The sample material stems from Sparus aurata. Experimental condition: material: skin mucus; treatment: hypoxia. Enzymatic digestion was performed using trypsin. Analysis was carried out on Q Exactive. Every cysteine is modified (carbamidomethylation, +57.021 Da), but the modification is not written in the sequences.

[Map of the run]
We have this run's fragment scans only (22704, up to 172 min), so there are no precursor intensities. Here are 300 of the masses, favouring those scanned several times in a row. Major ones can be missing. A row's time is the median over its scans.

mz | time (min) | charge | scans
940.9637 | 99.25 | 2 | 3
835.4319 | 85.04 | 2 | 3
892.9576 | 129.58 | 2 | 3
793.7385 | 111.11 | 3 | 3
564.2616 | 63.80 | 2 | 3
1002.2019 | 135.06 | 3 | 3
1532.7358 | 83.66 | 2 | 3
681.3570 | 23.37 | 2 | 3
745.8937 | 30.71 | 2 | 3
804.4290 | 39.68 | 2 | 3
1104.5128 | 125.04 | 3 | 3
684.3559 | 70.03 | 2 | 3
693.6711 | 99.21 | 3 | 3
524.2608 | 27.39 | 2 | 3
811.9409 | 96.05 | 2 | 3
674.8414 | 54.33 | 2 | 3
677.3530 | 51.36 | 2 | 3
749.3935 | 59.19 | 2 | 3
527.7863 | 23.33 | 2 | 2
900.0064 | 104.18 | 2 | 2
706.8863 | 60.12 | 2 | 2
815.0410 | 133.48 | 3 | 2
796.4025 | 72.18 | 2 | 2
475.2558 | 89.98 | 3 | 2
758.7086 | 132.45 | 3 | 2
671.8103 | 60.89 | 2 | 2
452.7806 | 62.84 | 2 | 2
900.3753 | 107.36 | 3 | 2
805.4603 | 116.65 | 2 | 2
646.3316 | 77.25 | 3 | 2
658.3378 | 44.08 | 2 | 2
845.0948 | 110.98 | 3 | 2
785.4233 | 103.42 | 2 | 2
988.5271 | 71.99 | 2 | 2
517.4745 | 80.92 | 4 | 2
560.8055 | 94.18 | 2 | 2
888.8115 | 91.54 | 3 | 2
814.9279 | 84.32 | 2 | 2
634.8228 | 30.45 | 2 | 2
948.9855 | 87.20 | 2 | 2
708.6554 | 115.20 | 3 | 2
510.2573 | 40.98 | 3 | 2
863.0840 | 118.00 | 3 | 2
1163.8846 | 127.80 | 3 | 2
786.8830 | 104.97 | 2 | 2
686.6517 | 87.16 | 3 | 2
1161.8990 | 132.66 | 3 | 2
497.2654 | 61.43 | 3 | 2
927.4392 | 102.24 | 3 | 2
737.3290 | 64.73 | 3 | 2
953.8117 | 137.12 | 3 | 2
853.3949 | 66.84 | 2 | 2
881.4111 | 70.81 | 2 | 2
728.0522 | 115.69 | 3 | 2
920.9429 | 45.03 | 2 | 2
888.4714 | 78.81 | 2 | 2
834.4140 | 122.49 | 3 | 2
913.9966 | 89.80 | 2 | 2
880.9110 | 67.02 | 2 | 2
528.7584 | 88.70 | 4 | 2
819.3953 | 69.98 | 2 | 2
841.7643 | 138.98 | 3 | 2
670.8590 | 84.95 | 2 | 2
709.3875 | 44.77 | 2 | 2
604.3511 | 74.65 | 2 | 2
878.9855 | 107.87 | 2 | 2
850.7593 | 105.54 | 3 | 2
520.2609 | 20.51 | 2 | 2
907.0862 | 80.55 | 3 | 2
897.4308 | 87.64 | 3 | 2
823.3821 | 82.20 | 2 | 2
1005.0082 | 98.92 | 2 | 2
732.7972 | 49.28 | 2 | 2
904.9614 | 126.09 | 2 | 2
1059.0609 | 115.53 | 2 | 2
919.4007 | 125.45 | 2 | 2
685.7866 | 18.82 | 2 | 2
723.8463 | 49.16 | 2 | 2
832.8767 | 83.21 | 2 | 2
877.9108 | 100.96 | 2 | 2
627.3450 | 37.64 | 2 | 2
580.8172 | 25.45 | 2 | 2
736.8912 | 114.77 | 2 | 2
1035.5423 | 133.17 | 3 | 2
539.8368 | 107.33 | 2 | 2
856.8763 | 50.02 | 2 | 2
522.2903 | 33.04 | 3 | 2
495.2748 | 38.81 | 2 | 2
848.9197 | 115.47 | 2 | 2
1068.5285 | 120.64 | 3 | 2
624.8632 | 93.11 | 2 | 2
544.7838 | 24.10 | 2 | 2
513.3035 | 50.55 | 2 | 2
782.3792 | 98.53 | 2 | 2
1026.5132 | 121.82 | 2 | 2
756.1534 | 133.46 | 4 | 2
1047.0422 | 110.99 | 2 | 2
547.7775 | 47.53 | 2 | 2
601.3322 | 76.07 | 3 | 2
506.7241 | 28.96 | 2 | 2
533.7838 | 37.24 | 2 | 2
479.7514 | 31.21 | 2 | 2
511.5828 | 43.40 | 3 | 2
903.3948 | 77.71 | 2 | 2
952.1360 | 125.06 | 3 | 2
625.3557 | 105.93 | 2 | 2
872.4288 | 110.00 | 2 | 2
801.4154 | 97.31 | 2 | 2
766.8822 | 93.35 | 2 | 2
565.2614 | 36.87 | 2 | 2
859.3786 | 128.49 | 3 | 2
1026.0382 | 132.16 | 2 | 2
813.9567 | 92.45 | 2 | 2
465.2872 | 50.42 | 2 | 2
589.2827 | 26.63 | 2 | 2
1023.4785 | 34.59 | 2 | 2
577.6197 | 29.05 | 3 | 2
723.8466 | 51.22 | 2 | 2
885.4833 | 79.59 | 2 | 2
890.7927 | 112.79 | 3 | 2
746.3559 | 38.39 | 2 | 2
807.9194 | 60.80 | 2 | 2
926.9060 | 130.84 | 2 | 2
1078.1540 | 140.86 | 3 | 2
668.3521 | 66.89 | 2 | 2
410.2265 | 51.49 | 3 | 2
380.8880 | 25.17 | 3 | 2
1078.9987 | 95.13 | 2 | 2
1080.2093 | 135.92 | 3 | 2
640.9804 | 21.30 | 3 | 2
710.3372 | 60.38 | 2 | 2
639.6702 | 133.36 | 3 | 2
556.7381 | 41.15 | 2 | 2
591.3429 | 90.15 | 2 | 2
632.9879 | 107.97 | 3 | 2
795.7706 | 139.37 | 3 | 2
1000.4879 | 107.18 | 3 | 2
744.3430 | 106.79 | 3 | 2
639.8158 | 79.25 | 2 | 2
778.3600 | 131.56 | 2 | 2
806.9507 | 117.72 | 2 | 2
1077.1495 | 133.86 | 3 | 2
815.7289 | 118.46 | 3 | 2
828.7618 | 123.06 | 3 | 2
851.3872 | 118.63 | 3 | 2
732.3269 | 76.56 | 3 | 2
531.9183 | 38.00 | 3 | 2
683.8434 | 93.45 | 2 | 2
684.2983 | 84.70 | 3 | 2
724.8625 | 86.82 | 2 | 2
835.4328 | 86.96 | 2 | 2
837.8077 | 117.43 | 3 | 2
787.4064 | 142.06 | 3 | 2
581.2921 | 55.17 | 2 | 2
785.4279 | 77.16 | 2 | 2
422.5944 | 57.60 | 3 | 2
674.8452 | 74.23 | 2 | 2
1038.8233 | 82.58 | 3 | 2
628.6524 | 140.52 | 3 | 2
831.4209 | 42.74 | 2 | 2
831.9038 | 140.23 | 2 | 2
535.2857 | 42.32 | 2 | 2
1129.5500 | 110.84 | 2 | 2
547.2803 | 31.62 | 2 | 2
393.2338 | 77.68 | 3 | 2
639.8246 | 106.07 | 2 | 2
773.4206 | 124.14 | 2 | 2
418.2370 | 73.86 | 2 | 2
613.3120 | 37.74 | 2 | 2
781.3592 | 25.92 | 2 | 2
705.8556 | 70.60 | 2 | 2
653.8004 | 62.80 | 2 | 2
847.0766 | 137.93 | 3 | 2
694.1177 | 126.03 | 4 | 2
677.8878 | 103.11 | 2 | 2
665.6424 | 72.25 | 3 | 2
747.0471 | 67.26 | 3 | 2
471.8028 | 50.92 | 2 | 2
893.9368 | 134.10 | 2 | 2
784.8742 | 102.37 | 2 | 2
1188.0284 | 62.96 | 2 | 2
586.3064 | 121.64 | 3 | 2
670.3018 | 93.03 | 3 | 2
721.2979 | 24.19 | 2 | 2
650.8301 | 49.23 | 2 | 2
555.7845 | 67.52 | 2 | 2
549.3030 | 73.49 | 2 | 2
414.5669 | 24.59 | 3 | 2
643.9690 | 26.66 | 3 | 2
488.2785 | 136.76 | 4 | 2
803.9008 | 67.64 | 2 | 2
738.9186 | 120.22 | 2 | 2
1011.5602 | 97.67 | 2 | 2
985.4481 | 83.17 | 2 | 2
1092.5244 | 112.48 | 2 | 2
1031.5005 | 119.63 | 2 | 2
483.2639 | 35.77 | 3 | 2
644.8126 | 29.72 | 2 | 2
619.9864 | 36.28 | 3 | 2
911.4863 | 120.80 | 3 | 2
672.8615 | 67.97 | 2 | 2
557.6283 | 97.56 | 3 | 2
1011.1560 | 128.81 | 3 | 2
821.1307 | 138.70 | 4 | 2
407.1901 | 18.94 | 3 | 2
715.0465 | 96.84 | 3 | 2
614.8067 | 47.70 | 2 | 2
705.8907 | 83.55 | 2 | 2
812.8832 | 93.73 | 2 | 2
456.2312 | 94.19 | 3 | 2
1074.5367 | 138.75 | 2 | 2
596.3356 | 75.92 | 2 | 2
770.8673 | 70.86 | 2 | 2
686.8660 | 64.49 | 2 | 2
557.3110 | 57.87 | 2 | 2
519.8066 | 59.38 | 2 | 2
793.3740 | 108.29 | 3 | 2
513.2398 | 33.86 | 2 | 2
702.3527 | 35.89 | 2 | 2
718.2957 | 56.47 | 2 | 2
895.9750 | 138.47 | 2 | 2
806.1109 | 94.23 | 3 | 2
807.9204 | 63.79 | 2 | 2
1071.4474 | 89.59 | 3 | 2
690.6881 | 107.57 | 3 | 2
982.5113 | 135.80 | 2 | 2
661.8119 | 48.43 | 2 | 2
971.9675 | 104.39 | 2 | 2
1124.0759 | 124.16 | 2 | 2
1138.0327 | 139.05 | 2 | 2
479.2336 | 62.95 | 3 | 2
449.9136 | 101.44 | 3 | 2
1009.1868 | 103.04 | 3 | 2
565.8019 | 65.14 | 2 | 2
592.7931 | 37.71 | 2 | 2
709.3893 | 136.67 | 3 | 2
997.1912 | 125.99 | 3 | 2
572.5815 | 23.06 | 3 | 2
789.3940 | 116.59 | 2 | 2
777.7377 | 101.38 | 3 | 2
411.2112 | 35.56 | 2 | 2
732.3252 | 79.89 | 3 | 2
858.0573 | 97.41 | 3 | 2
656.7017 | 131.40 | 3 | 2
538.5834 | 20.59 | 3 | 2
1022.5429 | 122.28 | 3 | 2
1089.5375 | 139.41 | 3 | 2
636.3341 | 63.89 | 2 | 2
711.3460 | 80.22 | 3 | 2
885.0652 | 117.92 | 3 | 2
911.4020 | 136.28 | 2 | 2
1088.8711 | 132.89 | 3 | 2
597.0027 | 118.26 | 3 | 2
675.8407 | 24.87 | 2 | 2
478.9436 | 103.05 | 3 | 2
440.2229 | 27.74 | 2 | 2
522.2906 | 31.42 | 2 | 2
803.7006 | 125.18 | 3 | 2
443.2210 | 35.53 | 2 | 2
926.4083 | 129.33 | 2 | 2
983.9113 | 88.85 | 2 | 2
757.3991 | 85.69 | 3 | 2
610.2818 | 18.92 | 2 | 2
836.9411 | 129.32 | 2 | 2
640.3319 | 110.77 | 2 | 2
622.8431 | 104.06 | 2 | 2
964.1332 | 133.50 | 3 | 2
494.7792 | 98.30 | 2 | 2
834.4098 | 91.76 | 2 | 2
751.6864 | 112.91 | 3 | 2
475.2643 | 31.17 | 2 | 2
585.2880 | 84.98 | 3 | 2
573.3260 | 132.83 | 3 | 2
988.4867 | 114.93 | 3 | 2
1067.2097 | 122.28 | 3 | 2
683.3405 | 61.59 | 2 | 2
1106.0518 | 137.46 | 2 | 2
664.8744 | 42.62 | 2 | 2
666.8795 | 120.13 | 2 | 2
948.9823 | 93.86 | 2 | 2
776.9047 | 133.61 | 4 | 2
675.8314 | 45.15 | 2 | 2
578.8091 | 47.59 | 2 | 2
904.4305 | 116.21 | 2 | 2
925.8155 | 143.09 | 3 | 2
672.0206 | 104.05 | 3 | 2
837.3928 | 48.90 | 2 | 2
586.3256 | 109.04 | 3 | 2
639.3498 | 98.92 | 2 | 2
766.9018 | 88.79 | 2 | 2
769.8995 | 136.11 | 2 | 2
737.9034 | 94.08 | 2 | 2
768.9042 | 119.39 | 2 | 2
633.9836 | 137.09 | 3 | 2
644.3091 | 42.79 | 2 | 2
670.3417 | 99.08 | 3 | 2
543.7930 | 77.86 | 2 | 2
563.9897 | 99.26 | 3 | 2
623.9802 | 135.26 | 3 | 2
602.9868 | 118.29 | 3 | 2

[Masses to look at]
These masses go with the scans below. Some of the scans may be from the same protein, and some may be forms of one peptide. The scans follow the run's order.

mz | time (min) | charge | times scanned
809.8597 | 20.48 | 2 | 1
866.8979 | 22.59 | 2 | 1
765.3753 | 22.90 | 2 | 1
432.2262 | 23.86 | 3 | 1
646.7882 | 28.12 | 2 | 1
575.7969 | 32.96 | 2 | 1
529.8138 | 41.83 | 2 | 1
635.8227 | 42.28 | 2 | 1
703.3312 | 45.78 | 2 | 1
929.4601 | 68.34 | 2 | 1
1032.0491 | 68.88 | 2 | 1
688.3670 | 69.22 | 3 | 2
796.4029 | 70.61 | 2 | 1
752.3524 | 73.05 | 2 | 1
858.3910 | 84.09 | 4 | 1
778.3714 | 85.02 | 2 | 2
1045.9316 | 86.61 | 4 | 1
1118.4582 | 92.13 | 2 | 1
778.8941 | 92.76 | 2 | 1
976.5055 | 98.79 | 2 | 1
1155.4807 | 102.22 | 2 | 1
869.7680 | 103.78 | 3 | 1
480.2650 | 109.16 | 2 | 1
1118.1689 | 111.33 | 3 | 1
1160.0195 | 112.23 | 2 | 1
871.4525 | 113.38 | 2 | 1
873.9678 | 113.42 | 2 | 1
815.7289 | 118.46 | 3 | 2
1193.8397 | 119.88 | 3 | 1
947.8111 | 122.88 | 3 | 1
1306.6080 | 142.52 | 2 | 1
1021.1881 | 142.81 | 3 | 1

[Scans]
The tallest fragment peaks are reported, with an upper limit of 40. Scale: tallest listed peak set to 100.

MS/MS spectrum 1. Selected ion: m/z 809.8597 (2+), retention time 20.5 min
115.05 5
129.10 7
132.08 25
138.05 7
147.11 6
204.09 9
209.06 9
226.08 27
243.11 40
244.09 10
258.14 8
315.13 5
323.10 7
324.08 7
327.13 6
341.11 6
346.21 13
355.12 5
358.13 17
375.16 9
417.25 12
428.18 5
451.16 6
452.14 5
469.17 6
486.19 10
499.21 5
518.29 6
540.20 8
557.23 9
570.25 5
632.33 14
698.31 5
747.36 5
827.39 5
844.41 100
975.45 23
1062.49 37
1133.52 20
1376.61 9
What it could be:
  NQDQASMPDNTAAQK - near certain
Peak labels:
y1-H2O 129.10
y1 147.11
b2-NH3 226.08
b2 243.11
int QD 244.09
y2-NH3 258.14
int DQA 315.13
int PDN 327.13
b3-NH3 341.11
y3 346.21
b3 358.13
y4 417.25
int PDNT 428.18
b4-NH3 469.17
b4 486.19
int PDNTA 499.21
y5 518.29
b5-NH3 540.20
b5 557.23
int PDNTAA 570.25
y6 632.33
y7 747.36
y8-NH3 827.39
y8 844.41
y9 975.45
y10 1062.49
y11 1133.52
y13 1376.61

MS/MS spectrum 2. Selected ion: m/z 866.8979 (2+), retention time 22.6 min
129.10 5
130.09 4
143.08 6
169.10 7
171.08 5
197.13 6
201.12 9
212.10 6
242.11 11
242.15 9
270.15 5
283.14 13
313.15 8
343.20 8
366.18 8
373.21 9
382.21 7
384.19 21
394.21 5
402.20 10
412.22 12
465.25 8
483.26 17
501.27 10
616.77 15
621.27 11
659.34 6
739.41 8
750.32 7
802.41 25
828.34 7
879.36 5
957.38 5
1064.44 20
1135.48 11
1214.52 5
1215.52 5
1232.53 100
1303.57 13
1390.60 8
What it could be:
  AAVTSAPAGGAEETDEEK - near certain
Peak labels:
y1-H2O 129.10
y1-NH3 130.09
b2 143.08
int AP 169.10
int VT 201.12
b3 242.15
int PAGG 283.14
b4 343.20
b5-H2O 412.22
b6-H2O 483.26
b6 501.27
y12^2 616.77
y5 621.27
y6 750.32
y7 879.36
y10 1064.44
y11 1135.48
y12-H2O 1214.52
y12-H2O isotope 1215.52
y12 1232.53
y13 1303.57
y14 1390.60

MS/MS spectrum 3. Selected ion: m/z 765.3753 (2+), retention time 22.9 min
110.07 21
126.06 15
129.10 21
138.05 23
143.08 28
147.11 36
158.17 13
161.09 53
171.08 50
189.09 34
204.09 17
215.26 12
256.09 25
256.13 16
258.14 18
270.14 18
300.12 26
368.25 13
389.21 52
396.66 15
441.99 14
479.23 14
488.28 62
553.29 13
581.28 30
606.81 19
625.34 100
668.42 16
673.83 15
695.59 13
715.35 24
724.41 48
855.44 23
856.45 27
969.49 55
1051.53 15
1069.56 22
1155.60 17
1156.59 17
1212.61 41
What it could be:
  TSEGSVNMVHVNQK - near certain
Peak labels:
imm. H 110.07
y1-H2O 129.10
y1 147.11
a2 161.09
b2-H2O 171.08
b2 189.09
y2-NH3 258.14
b3-H2O 300.12
y3 389.21
int HVNQ 479.23
y4 488.28
y11^2 606.81
y5 625.34
y6 724.41
y7 855.44
y8 969.49
y9-NH3 1051.53
y10 1155.60
y11 1212.61

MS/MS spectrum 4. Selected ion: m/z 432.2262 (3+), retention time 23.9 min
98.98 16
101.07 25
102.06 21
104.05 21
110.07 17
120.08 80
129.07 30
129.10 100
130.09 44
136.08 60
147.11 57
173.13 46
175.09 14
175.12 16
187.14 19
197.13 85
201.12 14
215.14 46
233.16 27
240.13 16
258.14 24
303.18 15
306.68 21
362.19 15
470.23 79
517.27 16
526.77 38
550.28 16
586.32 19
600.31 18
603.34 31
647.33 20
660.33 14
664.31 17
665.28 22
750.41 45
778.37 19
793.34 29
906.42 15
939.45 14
What it could be:
  EIITDREYQK - very likely
Peak labels:
imm. Q 101.07
a1 102.06
y1-H2O 129.10
y1-NH3 130.09
imm. Y 136.08
y1 147.11
a2 215.14
y2-NH3 258.14
y5^2 362.19
y7^2 470.23
y8^2 526.77
y7 939.45

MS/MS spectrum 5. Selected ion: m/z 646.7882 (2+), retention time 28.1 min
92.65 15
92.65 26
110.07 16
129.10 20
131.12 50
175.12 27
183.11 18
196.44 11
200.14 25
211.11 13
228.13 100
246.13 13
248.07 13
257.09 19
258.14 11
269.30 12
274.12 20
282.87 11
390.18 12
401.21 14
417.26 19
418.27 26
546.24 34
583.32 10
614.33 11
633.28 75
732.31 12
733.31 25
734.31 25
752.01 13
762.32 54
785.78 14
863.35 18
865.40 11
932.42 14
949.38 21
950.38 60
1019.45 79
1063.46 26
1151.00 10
What it could be:
  LCSGLESPNCR - near certain
Peak labels:
y1 175.12
a2 246.13
int SGL 258.14
b2 274.12
y4 546.24
y5 633.28
y6 762.32
y8 932.42
y9 1019.45

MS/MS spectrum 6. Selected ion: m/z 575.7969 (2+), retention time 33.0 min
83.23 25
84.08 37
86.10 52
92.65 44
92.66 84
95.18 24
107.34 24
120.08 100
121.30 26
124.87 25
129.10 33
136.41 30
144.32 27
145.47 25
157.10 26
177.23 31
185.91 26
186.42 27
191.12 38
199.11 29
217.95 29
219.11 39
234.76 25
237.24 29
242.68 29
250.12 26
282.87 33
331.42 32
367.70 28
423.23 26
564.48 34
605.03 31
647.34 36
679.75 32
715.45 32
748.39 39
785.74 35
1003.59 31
What it could be:
  AFSPTTVNTGR - likely
Peak labels:
imm. F 120.08
a2 191.12
b2 219.11
y8^2 423.23
y6 647.34
y7 748.39

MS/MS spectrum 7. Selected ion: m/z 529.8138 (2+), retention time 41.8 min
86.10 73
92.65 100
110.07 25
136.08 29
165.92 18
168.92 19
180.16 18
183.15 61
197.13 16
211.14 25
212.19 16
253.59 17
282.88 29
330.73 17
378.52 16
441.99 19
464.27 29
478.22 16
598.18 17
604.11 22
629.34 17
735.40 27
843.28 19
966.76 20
What it could be:
  LPLTGTTVTR - toss-up
Peak labels:
imm. L/I 86.10
a2 183.15
b2 211.14
y9-H2O^2 464.27
y7 735.40

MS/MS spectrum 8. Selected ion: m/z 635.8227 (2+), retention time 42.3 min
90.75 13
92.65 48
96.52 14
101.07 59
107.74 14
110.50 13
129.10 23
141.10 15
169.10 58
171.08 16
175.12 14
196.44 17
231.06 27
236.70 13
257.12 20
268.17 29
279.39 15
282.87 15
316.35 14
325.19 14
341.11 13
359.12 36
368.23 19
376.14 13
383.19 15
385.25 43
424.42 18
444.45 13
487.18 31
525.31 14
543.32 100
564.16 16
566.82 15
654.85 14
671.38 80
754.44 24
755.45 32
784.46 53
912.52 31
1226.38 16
What it could be:
  DDQQLQGTPLR - near certain
Peak labels:
imm. Q 101.07
y1 175.12
b2 231.06
int QQ 257.12
b3-H2O 341.11
b3 359.12
y3-NH3 368.23
y3 385.25
b4 487.18
y5-H2O 525.31
y5 543.32
y6 671.38
y7 784.46
y8 912.52

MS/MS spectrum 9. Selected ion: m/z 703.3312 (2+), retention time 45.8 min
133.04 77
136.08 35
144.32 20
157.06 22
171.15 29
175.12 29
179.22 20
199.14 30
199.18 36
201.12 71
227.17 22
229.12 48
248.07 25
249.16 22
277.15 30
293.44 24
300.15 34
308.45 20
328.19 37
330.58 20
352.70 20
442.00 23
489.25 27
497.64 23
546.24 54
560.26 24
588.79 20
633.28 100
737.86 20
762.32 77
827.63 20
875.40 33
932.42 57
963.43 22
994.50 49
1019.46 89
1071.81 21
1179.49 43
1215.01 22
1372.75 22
Compared with scan 5, the neutral mass is about 113.09 Da heavier. Recurring here: that scan's y1, y4, y5, y6, y8 and y9.
What it could be:
  LLCSGLESPNCR - near certain
Peak labels:
imm. C(cam) 133.04
y1 175.12
a2 199.18
b2 227.17
int GLE 300.15
y4 546.24
y5 633.28
y6 762.32
y7 875.40
y8 932.42
y9 1019.46
y10 1179.49

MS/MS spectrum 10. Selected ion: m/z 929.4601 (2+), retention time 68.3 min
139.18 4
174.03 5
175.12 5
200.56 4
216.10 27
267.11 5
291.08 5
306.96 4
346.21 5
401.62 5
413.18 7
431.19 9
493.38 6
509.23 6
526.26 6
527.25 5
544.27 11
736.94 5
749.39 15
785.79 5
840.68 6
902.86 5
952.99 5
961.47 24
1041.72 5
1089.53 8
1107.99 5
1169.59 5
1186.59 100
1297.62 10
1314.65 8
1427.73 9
What it could be:
  NTSQLQPGAPDTSCILR - near certain
Peak labels:
y1 175.12
b2 216.10
b4-H2O 413.18
b4 431.19
b5-H2O 526.26
b5-NH3 527.25
b5 544.27
y6 749.39
y8 961.47
y10 1089.53
y11 1186.59
y12 1314.65
y13 1427.73

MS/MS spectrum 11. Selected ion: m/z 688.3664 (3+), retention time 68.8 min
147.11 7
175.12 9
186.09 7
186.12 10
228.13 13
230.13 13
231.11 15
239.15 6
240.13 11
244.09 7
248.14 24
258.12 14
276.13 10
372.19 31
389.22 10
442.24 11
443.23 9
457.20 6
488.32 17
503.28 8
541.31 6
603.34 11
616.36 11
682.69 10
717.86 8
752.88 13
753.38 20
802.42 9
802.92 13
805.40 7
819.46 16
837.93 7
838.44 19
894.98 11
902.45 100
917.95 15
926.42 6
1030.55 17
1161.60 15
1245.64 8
What it could be:
  QFLAVASTSQKPSDDVLTR - near certain
Peak labels:
y1 175.12
y3-H2O^2 186.12
a2 248.14
b2-H2O 258.12
b2 276.13
b3-NH3 372.19
b3 389.22
b4-H2O 442.24
b4-NH3 443.23
y4 488.32
b5-H2O 541.31
y5 603.34
precursor-NH3^3 682.69
y14^2 752.88
y14^2 isotope 753.38
y15^2 802.42
y15^2 isotope 802.92
y7 805.40
y8 902.45
y9 1030.55
y11 1245.64

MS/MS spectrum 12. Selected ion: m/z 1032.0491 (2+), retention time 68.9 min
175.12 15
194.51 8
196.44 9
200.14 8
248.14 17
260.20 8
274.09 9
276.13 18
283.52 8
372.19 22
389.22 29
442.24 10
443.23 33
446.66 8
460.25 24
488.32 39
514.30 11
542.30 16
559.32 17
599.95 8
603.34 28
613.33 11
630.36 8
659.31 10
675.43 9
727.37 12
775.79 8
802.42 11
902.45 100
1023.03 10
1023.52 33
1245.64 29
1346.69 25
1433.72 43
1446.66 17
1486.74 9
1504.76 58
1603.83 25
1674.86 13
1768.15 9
The same neutral mass as scan 11, at another charge and at about the same time. Recurring here: that scan's b2, b3, y1, y4, y5, y8, y11 and y15^2.
What it could be:
  QFLAVASTSQKPSDDVLTR - very likely
Peak labels:
y1 175.12
a2 248.14
b2 276.13
b3-NH3 372.19
b3 389.22
b4-H2O 442.24
b4-NH3 443.23
b4 460.25
y4 488.32
b5-NH3 542.30
b5 559.32
y5 603.34
b6-NH3 613.33
b6 630.36
y15^2 802.42
y8 902.45
precursor-H2O^2 1023.03
precursor-NH3^2 1023.52
y11 1245.64
y12 1346.69
y13 1433.72
y14-H2O 1486.74
y14 1504.76
y15 1603.83

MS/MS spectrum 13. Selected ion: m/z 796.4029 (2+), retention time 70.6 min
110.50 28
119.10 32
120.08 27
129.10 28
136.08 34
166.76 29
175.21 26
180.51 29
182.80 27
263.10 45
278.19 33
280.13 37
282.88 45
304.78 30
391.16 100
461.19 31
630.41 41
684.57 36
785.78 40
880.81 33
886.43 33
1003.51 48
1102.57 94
What it could be:
  FDQVVTYQTTVYK - very likely
Peak labels:
imm. F 120.08
y1-H2O 129.10
imm. Y 136.08
b2 263.10
b3 391.16
y8 1003.51
y9 1102.57

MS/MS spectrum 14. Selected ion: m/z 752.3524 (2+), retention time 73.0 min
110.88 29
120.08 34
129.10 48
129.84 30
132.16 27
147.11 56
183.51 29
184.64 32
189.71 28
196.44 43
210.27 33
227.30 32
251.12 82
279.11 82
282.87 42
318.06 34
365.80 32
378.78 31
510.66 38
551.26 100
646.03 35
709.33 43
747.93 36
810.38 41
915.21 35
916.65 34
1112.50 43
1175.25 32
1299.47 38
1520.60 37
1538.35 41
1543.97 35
What it could be:
  MFISSQTSAPCFK - near certain
Peak labels:
imm. F 120.08
y1-H2O 129.10
y1 147.11
a2 251.12
b2 279.11
y4 551.26
y6 709.33
y7 810.38
y10 1112.50

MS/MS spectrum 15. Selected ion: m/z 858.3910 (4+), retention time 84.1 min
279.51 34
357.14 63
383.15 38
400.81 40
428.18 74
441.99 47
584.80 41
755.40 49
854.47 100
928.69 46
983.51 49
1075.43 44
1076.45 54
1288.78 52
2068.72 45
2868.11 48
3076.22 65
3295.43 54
What it could be:
  (+42.01)-ANEAKPCPCDIGDRMDYGGLGQEVQIEHTK - toss-up
Peak labels:
b3 357.14
b4 428.18
y10^2 584.80
y6 755.40
y7 854.47
y8 983.51
b19^2 1075.43

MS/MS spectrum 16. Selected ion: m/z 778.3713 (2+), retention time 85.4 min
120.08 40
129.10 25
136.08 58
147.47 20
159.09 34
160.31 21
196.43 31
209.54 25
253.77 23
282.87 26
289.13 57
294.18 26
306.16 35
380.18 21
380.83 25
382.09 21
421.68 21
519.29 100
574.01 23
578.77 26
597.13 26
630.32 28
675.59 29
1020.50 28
What it could be: unknown

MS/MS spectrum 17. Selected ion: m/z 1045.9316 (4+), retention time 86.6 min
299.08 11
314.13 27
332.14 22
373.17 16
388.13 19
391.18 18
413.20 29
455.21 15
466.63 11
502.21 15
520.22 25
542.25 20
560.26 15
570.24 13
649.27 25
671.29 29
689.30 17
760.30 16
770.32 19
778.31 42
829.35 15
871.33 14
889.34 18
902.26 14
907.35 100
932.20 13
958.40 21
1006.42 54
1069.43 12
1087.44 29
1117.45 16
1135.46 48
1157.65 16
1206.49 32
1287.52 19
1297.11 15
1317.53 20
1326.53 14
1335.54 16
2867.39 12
What it could be:
  TETVEEPIDEDAEATEEPEKETDEEEAEVEEEEEDK - very likely
Peak labels:
b3-H2O 314.13
b3 332.14
y3-H2O 373.17
int EEE 388.13
y3 391.18
b4-H2O 413.20
int VEEP 455.21
y4-H2O 502.21
y4 520.22
b5-H2O 542.25
b5 560.26
int PIDED 570.24
y5 649.27
b6-H2O 671.29
b6 689.30
y6-H2O 760.30
y6 778.31
y7-H2O 889.34
y7 907.35
y8 1006.42
y9-H2O 1117.45
y9 1135.46
y10 1206.49
y22^2 1326.53
y11 1335.54

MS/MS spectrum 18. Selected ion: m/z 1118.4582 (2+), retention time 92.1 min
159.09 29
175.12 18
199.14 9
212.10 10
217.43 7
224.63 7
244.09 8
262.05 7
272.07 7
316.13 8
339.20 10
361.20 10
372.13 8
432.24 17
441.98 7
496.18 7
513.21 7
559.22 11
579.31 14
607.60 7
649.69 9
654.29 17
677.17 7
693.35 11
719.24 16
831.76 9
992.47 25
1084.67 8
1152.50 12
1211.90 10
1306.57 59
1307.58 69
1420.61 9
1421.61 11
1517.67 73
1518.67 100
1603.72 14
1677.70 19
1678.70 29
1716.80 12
What it could be:
  AGDWECPNPGCGNQNFAWR - near certain
Peak labels:
imm. W 159.09
y1 175.12
int PN 212.10
b3 244.09
int WE 316.13
y2 361.20
int CPN 372.13
y3 432.24
b5 559.22
y4 579.31
y5 693.35
b6 719.24
y8 992.47
y9 1152.50
y11 1306.57
y11 isotope 1307.58
y12 1420.61
y12 isotope 1421.61
y13 1517.67
y13 isotope 1518.67
y14 1677.70
y14 isotope 1678.70

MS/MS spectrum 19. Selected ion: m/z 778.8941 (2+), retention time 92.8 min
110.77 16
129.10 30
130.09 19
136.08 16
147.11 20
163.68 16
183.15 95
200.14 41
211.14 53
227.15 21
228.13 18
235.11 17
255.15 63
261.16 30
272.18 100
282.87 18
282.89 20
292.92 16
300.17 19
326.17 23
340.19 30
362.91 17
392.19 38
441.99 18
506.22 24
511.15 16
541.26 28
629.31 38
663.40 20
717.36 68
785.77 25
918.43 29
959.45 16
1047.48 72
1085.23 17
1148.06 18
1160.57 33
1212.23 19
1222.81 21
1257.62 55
What it could be:
  WLPLESNPEVMNK - near certain
Peak labels:
y1-H2O 129.10
y1-NH3 130.09
y1 147.11
int LP-CO 183.15
int LP 211.14
y2 261.16
a2 272.18
b2 300.17
int PEV 326.17
int PLE 340.19
y3 392.19
int PLESN 541.26
y11^2 629.31
y6 717.36
y8 918.43
y9 1047.48
y10 1160.57
y11 1257.62

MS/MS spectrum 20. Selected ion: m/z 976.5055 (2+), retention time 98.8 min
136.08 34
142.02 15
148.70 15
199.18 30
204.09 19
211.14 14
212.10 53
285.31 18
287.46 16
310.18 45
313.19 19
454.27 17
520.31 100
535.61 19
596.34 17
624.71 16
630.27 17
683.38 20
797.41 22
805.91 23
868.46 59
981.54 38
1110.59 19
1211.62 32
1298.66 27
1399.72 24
What it could be:
  LLDPNTSTEIANYPIYK - near certain
Peak labels:
imm. Y 136.08
a2 199.18
int PI 211.14
int PN 212.10
y2 310.18
y4 520.31
int PNTSTE 630.27
y5 683.38
y14^2 805.91
y7 868.46
y8 981.54
y9 1110.59
y10 1211.62
y11 1298.66
y12 1399.72

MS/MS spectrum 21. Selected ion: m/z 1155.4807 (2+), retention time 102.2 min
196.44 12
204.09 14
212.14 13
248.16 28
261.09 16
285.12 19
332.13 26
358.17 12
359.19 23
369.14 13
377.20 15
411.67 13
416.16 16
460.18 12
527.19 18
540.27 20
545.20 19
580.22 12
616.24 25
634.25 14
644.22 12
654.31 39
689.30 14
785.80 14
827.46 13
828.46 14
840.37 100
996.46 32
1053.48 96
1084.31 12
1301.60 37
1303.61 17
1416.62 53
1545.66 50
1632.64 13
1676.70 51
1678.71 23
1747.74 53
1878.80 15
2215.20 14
What it could be:
  GGSTMEAMEDFTGGVGENYETK - near certain
Peak labels:
y2 248.16
int ME 261.09
b4-H2O 285.12
int MEA 332.13
y3-H2O 359.19
y3 377.20
b5-H2O 416.16
y4 540.27
b6-H2O 545.20
b7-H2O 616.24
b7 634.25
y5 654.31
y7 840.37
y9 996.46
y10 1053.48
y12 1301.60
y13 1416.62
y14 1545.66
y15 1676.70
y16 1747.74

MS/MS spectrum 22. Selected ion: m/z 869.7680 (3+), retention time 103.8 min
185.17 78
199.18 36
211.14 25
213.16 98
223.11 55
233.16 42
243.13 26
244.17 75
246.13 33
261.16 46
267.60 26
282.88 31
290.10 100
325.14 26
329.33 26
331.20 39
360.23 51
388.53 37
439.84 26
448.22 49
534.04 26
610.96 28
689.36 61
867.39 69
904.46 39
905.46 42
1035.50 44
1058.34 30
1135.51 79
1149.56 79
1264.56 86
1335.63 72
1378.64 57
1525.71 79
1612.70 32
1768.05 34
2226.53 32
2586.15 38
What it could be: not identified

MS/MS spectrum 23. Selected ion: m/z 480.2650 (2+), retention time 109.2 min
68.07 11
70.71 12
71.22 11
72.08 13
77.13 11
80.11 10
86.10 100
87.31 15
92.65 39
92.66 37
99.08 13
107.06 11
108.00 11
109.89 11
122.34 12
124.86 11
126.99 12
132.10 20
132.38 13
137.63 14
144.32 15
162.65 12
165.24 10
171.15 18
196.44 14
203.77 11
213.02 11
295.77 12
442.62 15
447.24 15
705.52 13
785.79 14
What it could be: unidentified

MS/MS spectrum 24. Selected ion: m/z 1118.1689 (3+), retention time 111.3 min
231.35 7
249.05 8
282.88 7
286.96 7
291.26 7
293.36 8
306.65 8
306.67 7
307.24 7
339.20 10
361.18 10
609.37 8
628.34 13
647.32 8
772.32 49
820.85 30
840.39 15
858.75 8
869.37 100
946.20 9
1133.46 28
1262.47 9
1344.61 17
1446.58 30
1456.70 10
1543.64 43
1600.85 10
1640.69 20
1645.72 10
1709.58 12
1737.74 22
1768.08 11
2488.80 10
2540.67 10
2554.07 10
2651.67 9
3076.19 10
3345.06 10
What it could be:
  ATALEMGTTIDADLPDPPPPSEPEEESEEER - toss-up
Peak labels:
b4-H2O 339.20
y13^2 772.32
y14^2 820.85
y15^2 869.37
y9 1133.46
y12 1446.58
y13 1543.64
y14 1640.69
y15 1737.74

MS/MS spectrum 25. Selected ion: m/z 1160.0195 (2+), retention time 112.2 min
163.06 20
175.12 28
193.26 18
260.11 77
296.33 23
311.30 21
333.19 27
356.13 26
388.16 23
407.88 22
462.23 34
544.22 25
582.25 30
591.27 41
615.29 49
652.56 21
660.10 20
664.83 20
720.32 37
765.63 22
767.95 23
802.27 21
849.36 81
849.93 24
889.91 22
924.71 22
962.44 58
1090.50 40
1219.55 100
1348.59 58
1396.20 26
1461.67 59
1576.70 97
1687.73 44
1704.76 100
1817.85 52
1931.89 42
What it could be:
  MQQNIQDLEEQLEEEESAR - near certain
Peak labels:
y1 175.12
b2 260.11
y3 333.19
b3 388.16
y4 462.23
y5 591.27
b5 615.29
y6 720.32
y7 849.36
y8 962.44
y9 1090.50
y10 1219.55
y11 1348.59
y12 1461.67
y13 1576.70
y14-NH3 1687.73
y14 1704.76
y15 1817.85
y16 1931.89

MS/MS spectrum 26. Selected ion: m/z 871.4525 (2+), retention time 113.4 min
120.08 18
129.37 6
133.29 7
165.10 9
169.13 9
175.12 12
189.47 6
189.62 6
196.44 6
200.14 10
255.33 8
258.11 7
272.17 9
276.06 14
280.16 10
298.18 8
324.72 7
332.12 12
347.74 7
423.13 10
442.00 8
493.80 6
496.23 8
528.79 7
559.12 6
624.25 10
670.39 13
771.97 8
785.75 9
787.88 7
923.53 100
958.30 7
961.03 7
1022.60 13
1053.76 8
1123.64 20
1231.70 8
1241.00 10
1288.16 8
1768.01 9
What it could be:
  FCDPVTVPGVPGVLER - very likely
Peak labels:
imm. F 120.08
y1 175.12
int CD 276.06
int PVT-H2O 280.16
int PVT 298.18
b3 423.13
y6 670.39
y9 923.53
y10 1022.60
y11 1123.64

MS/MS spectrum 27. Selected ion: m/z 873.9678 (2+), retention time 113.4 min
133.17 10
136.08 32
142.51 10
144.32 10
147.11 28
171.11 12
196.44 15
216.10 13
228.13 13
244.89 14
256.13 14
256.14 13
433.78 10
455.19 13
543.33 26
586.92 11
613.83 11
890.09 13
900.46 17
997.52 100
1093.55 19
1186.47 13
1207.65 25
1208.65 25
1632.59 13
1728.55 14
What it could be:
  AVNPGTPLPPMEPWLK - very likely
Peak labels:
y1 147.11
b2 171.11
int PGT 256.13
int PPME 455.19
y4 543.33
y7 900.46
y8 997.52
y10 1207.65
y10 isotope 1208.65

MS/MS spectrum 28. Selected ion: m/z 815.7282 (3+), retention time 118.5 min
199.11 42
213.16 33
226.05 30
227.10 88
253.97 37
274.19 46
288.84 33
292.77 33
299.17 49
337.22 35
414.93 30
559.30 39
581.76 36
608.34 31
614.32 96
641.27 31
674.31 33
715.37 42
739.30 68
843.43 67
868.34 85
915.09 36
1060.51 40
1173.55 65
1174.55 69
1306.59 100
What it could be:
  QVALVDTPDWFNSEQTPNEVR - very likely
Peak labels:
y2 274.19
b3 299.17
b6-H2O 608.34
y5 614.32
y6 715.37
y7 843.43
y10 1173.55
y10 isotope 1174.55

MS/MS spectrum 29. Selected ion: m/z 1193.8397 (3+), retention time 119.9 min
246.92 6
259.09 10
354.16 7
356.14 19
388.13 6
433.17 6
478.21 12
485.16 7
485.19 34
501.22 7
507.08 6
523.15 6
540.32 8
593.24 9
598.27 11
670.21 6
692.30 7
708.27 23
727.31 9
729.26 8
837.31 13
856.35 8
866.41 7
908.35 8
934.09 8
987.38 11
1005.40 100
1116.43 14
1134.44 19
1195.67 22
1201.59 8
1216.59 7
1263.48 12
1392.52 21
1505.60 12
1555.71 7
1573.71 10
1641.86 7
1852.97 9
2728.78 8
What it could be:
  LSM(+15.99)NVGLDEQIEDEPEEELEEEPAEDDSEDK picked at isotope +1 - very likely
Peak labels:
int EE 259.09
int EPE 356.14
int EEE 388.13
y4 478.21
int EPEE 485.19
int EEEL 501.22
y5 593.24
int PEEEL 598.27
y6 708.27
int PEEELE 727.31
y7 837.31
y8 908.35
y9-H2O 987.38
y9 1005.40
y10-H2O 1116.43
y10 1134.44
b11 1216.59
y11 1263.48
y12 1392.52
y13 1505.60

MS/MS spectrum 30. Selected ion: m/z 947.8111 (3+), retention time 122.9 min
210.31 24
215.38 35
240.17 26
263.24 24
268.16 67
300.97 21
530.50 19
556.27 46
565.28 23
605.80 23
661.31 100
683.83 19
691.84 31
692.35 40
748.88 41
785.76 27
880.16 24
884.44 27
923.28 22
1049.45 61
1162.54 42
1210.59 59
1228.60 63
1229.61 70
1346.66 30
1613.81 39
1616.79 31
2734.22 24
What it could be:
  (-17.03)-QVASHAGLHSASVPGILALDLCPSDTNK - very likely
Peak labels:
int PGI 268.16
b12-H2O^2 556.27
b13-H2O^2 605.80
y6 661.31
b15^2 691.84
b15^2 isotope 692.35
b9 884.44
y9 1049.45
y10 1162.54
b13-H2O 1210.59
b13 1228.60
b13 isotope 1229.61
y12 1346.66
y15 1613.81

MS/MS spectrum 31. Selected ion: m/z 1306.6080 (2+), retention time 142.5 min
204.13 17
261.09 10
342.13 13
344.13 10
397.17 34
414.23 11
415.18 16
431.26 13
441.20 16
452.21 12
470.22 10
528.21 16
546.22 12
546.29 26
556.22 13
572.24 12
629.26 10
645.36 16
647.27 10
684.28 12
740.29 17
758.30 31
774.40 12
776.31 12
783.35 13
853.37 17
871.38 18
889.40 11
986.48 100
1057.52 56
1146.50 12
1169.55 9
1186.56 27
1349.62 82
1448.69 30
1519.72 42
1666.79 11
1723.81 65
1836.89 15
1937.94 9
What it could be:
  EGLDMETIGFAVYEAPDEVDQVGK - near certain
Peak labels:
y2 204.13
int ME 261.09
int PDE 342.13
b4-H2O 397.17
y4-NH3 414.23
b4 415.18
y4 431.26
int PDEV 441.20
b5-H2O 528.21
b5 546.22
y5 546.29
int PDEVD 556.22
y6 645.36
int PDEVDQ 684.28
b7-H2O 758.30
y7 774.40
b7 776.31
b8-H2O 871.38
b8 889.40
y9 986.48
y10 1057.52
y11 1186.56
y12 1349.62
y13 1448.69
y14 1519.72
y15 1666.79
y17 1836.89
y18 1937.94

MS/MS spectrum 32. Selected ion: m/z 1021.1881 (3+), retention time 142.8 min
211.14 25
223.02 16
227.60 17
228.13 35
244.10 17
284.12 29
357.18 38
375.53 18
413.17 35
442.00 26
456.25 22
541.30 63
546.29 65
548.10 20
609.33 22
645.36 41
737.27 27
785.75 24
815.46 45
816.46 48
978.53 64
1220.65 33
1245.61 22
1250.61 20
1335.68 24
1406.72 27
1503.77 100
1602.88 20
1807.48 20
What it could be:
  NIEVTTEPTEAPLYPADELYGIVGDNLK - very likely
Peak labels:
int PL 211.14
b2 228.13
int PAD 284.12
b3 357.18
int PADE 413.17
b4 456.25
y5 546.29
int PTEAPL 609.33
y6 645.36
y8 815.46
y9 978.53
y11 1220.65
y12 1335.68
y13 1406.72
y14 1503.77

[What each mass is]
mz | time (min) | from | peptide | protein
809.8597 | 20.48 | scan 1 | NQDQASMPDNTAAQK | myh14
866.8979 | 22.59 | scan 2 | AAVTSAPAGGAEETDEEK | RABGAP1
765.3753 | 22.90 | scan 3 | TSEGSVNMVHVNQK | Uncharacterized protein (A0A671UBK6)
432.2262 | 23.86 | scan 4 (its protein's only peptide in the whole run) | EIITDREYQK | Uncharacterized LOC115587419 (A0A671W5H9) (rests on one peptide)
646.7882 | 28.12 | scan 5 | LCSGLESPNCR | NACHT domain-containing protein (A0A671XH63)
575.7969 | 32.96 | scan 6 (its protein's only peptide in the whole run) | AFSPTTVNTGR (uncertain) | SEC61A1, if the peptide is right (rests on one peptide)
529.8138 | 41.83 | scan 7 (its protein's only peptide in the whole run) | LPLTGTTVTR (uncertain) | ARHGEF6, if the peptide is right (rests on one peptide)
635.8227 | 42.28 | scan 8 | DDQQLQGTPLR | PSMG2
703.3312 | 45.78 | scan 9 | LLCSGLESPNCR | a variant or close relative of NACHT domain-containing protein (A0A671XH63)
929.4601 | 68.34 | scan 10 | NTSQLQPGAPDTSCILR | UBC core domain-containing protein (A0A671TNC2)
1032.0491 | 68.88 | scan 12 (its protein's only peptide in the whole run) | QFLAVASTSQKPSDDVLTR | CAP1 (rests on one peptide)
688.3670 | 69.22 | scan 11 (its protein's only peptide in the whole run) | QFLAVASTSQKPSDDVLTR | CAP1 (rests on one peptide)
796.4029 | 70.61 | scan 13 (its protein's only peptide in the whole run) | FDQVVTYQTTVYK | C1QA (rests on one peptide)
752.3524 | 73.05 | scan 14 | MFISSQTSAPCFK | PSMG2
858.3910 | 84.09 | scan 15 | (+42.01)-ANEAKPCPCDIGDRMDYGGLGQEVQIEHTK (uncertain) | CMBL, if the peptide is right
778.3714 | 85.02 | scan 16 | no label | -
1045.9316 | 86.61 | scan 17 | TETVEEPIDEDAEATEEPEKETDEEEAEVEEEEEDK | HSP90B1
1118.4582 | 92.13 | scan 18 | AGDWECPNPGCGNQNFAWR | ewsr1b
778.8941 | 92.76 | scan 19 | WLPLESNPEVMNK | UCHL3
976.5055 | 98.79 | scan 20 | LLDPNTSTEIANYPIYK | RABGAP1
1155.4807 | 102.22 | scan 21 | GGSTMEAMEDFTGGVGENYETK | CAPN9
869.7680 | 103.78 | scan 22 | no label | -
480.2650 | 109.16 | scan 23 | no label | -
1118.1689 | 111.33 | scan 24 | ATALEMGTTIDADLPDPPPPSEPEEESEEER (uncertain) | CAPN9, if the peptide is right
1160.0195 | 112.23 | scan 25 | MQQNIQDLEEQLEEEESAR | myh14
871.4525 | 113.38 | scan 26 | FCDPVTVPGVPGVLER | UBC core domain-containing protein (A0A671TNC2)
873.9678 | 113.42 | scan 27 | AVNPGTPLPPMEPWLK | XRCC5
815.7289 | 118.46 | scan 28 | QVALVDTPDWFNSEQTPNEVR | Uncharacterized LOC115588455 (A0A671TVD5)
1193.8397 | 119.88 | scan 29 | LSM(+15.99)NVGLDEQIEDEPEEELEEEPAEDDSEDK picked at isotope +1 | HSP90B1
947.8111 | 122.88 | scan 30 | (-17.03)-QVASHAGLHSASVPGILALDLCPSDTNK | PRPF19
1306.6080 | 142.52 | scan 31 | EGLDMETIGFAVYEAPDEVDQVGK | CAPN9
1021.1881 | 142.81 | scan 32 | NIEVTTEPTEAPLYPADELYGIVGDNLK | MCCC2

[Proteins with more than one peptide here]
- Scans 1 and 25: 2 peptides of Myosin-10-like (myh14, A0A671X426). These scans cover residues 383-397 and 992-1010 of its 2039 residues.
- Scans 2 and 20: 2 peptides of Rab GTPase-activating protein 1 (RABGAP1, A0A671XC48). These scans cover residues 198-214 and 1008-1025 of its 1094 residues.
- Scans 5 and 9: 2 peptides of NACHT domain-containing protein (A0A671XH63) or of its close relatives.
- Scans 8 and 14: 2 peptides of Proteasome assembly chaperone 2 (PSMG2, A0A671TPV9). These scans cover residues 1-13 and 130-140 of its 262 residues.
- Scans 10 and 26: 2 peptides of UBC core domain-containing protein (LOC115589783, A0A671TNC2). These scans cover residues 62-77 and 398-414 of its 747 residues.
- Scans 17 and 29: 2 peptides of Endoplasmin (HSP90B1, A0A671XH81). These scans cover residues 286-321 and 750-780 of its 840 residues.
- Scans 21 and 31: 2 peptides of Calpain 9 (CAPN9, A0A671TLG5). These scans cover residues 185-206 and 406-429 of its 685 residues. Scan 24 may belong here too.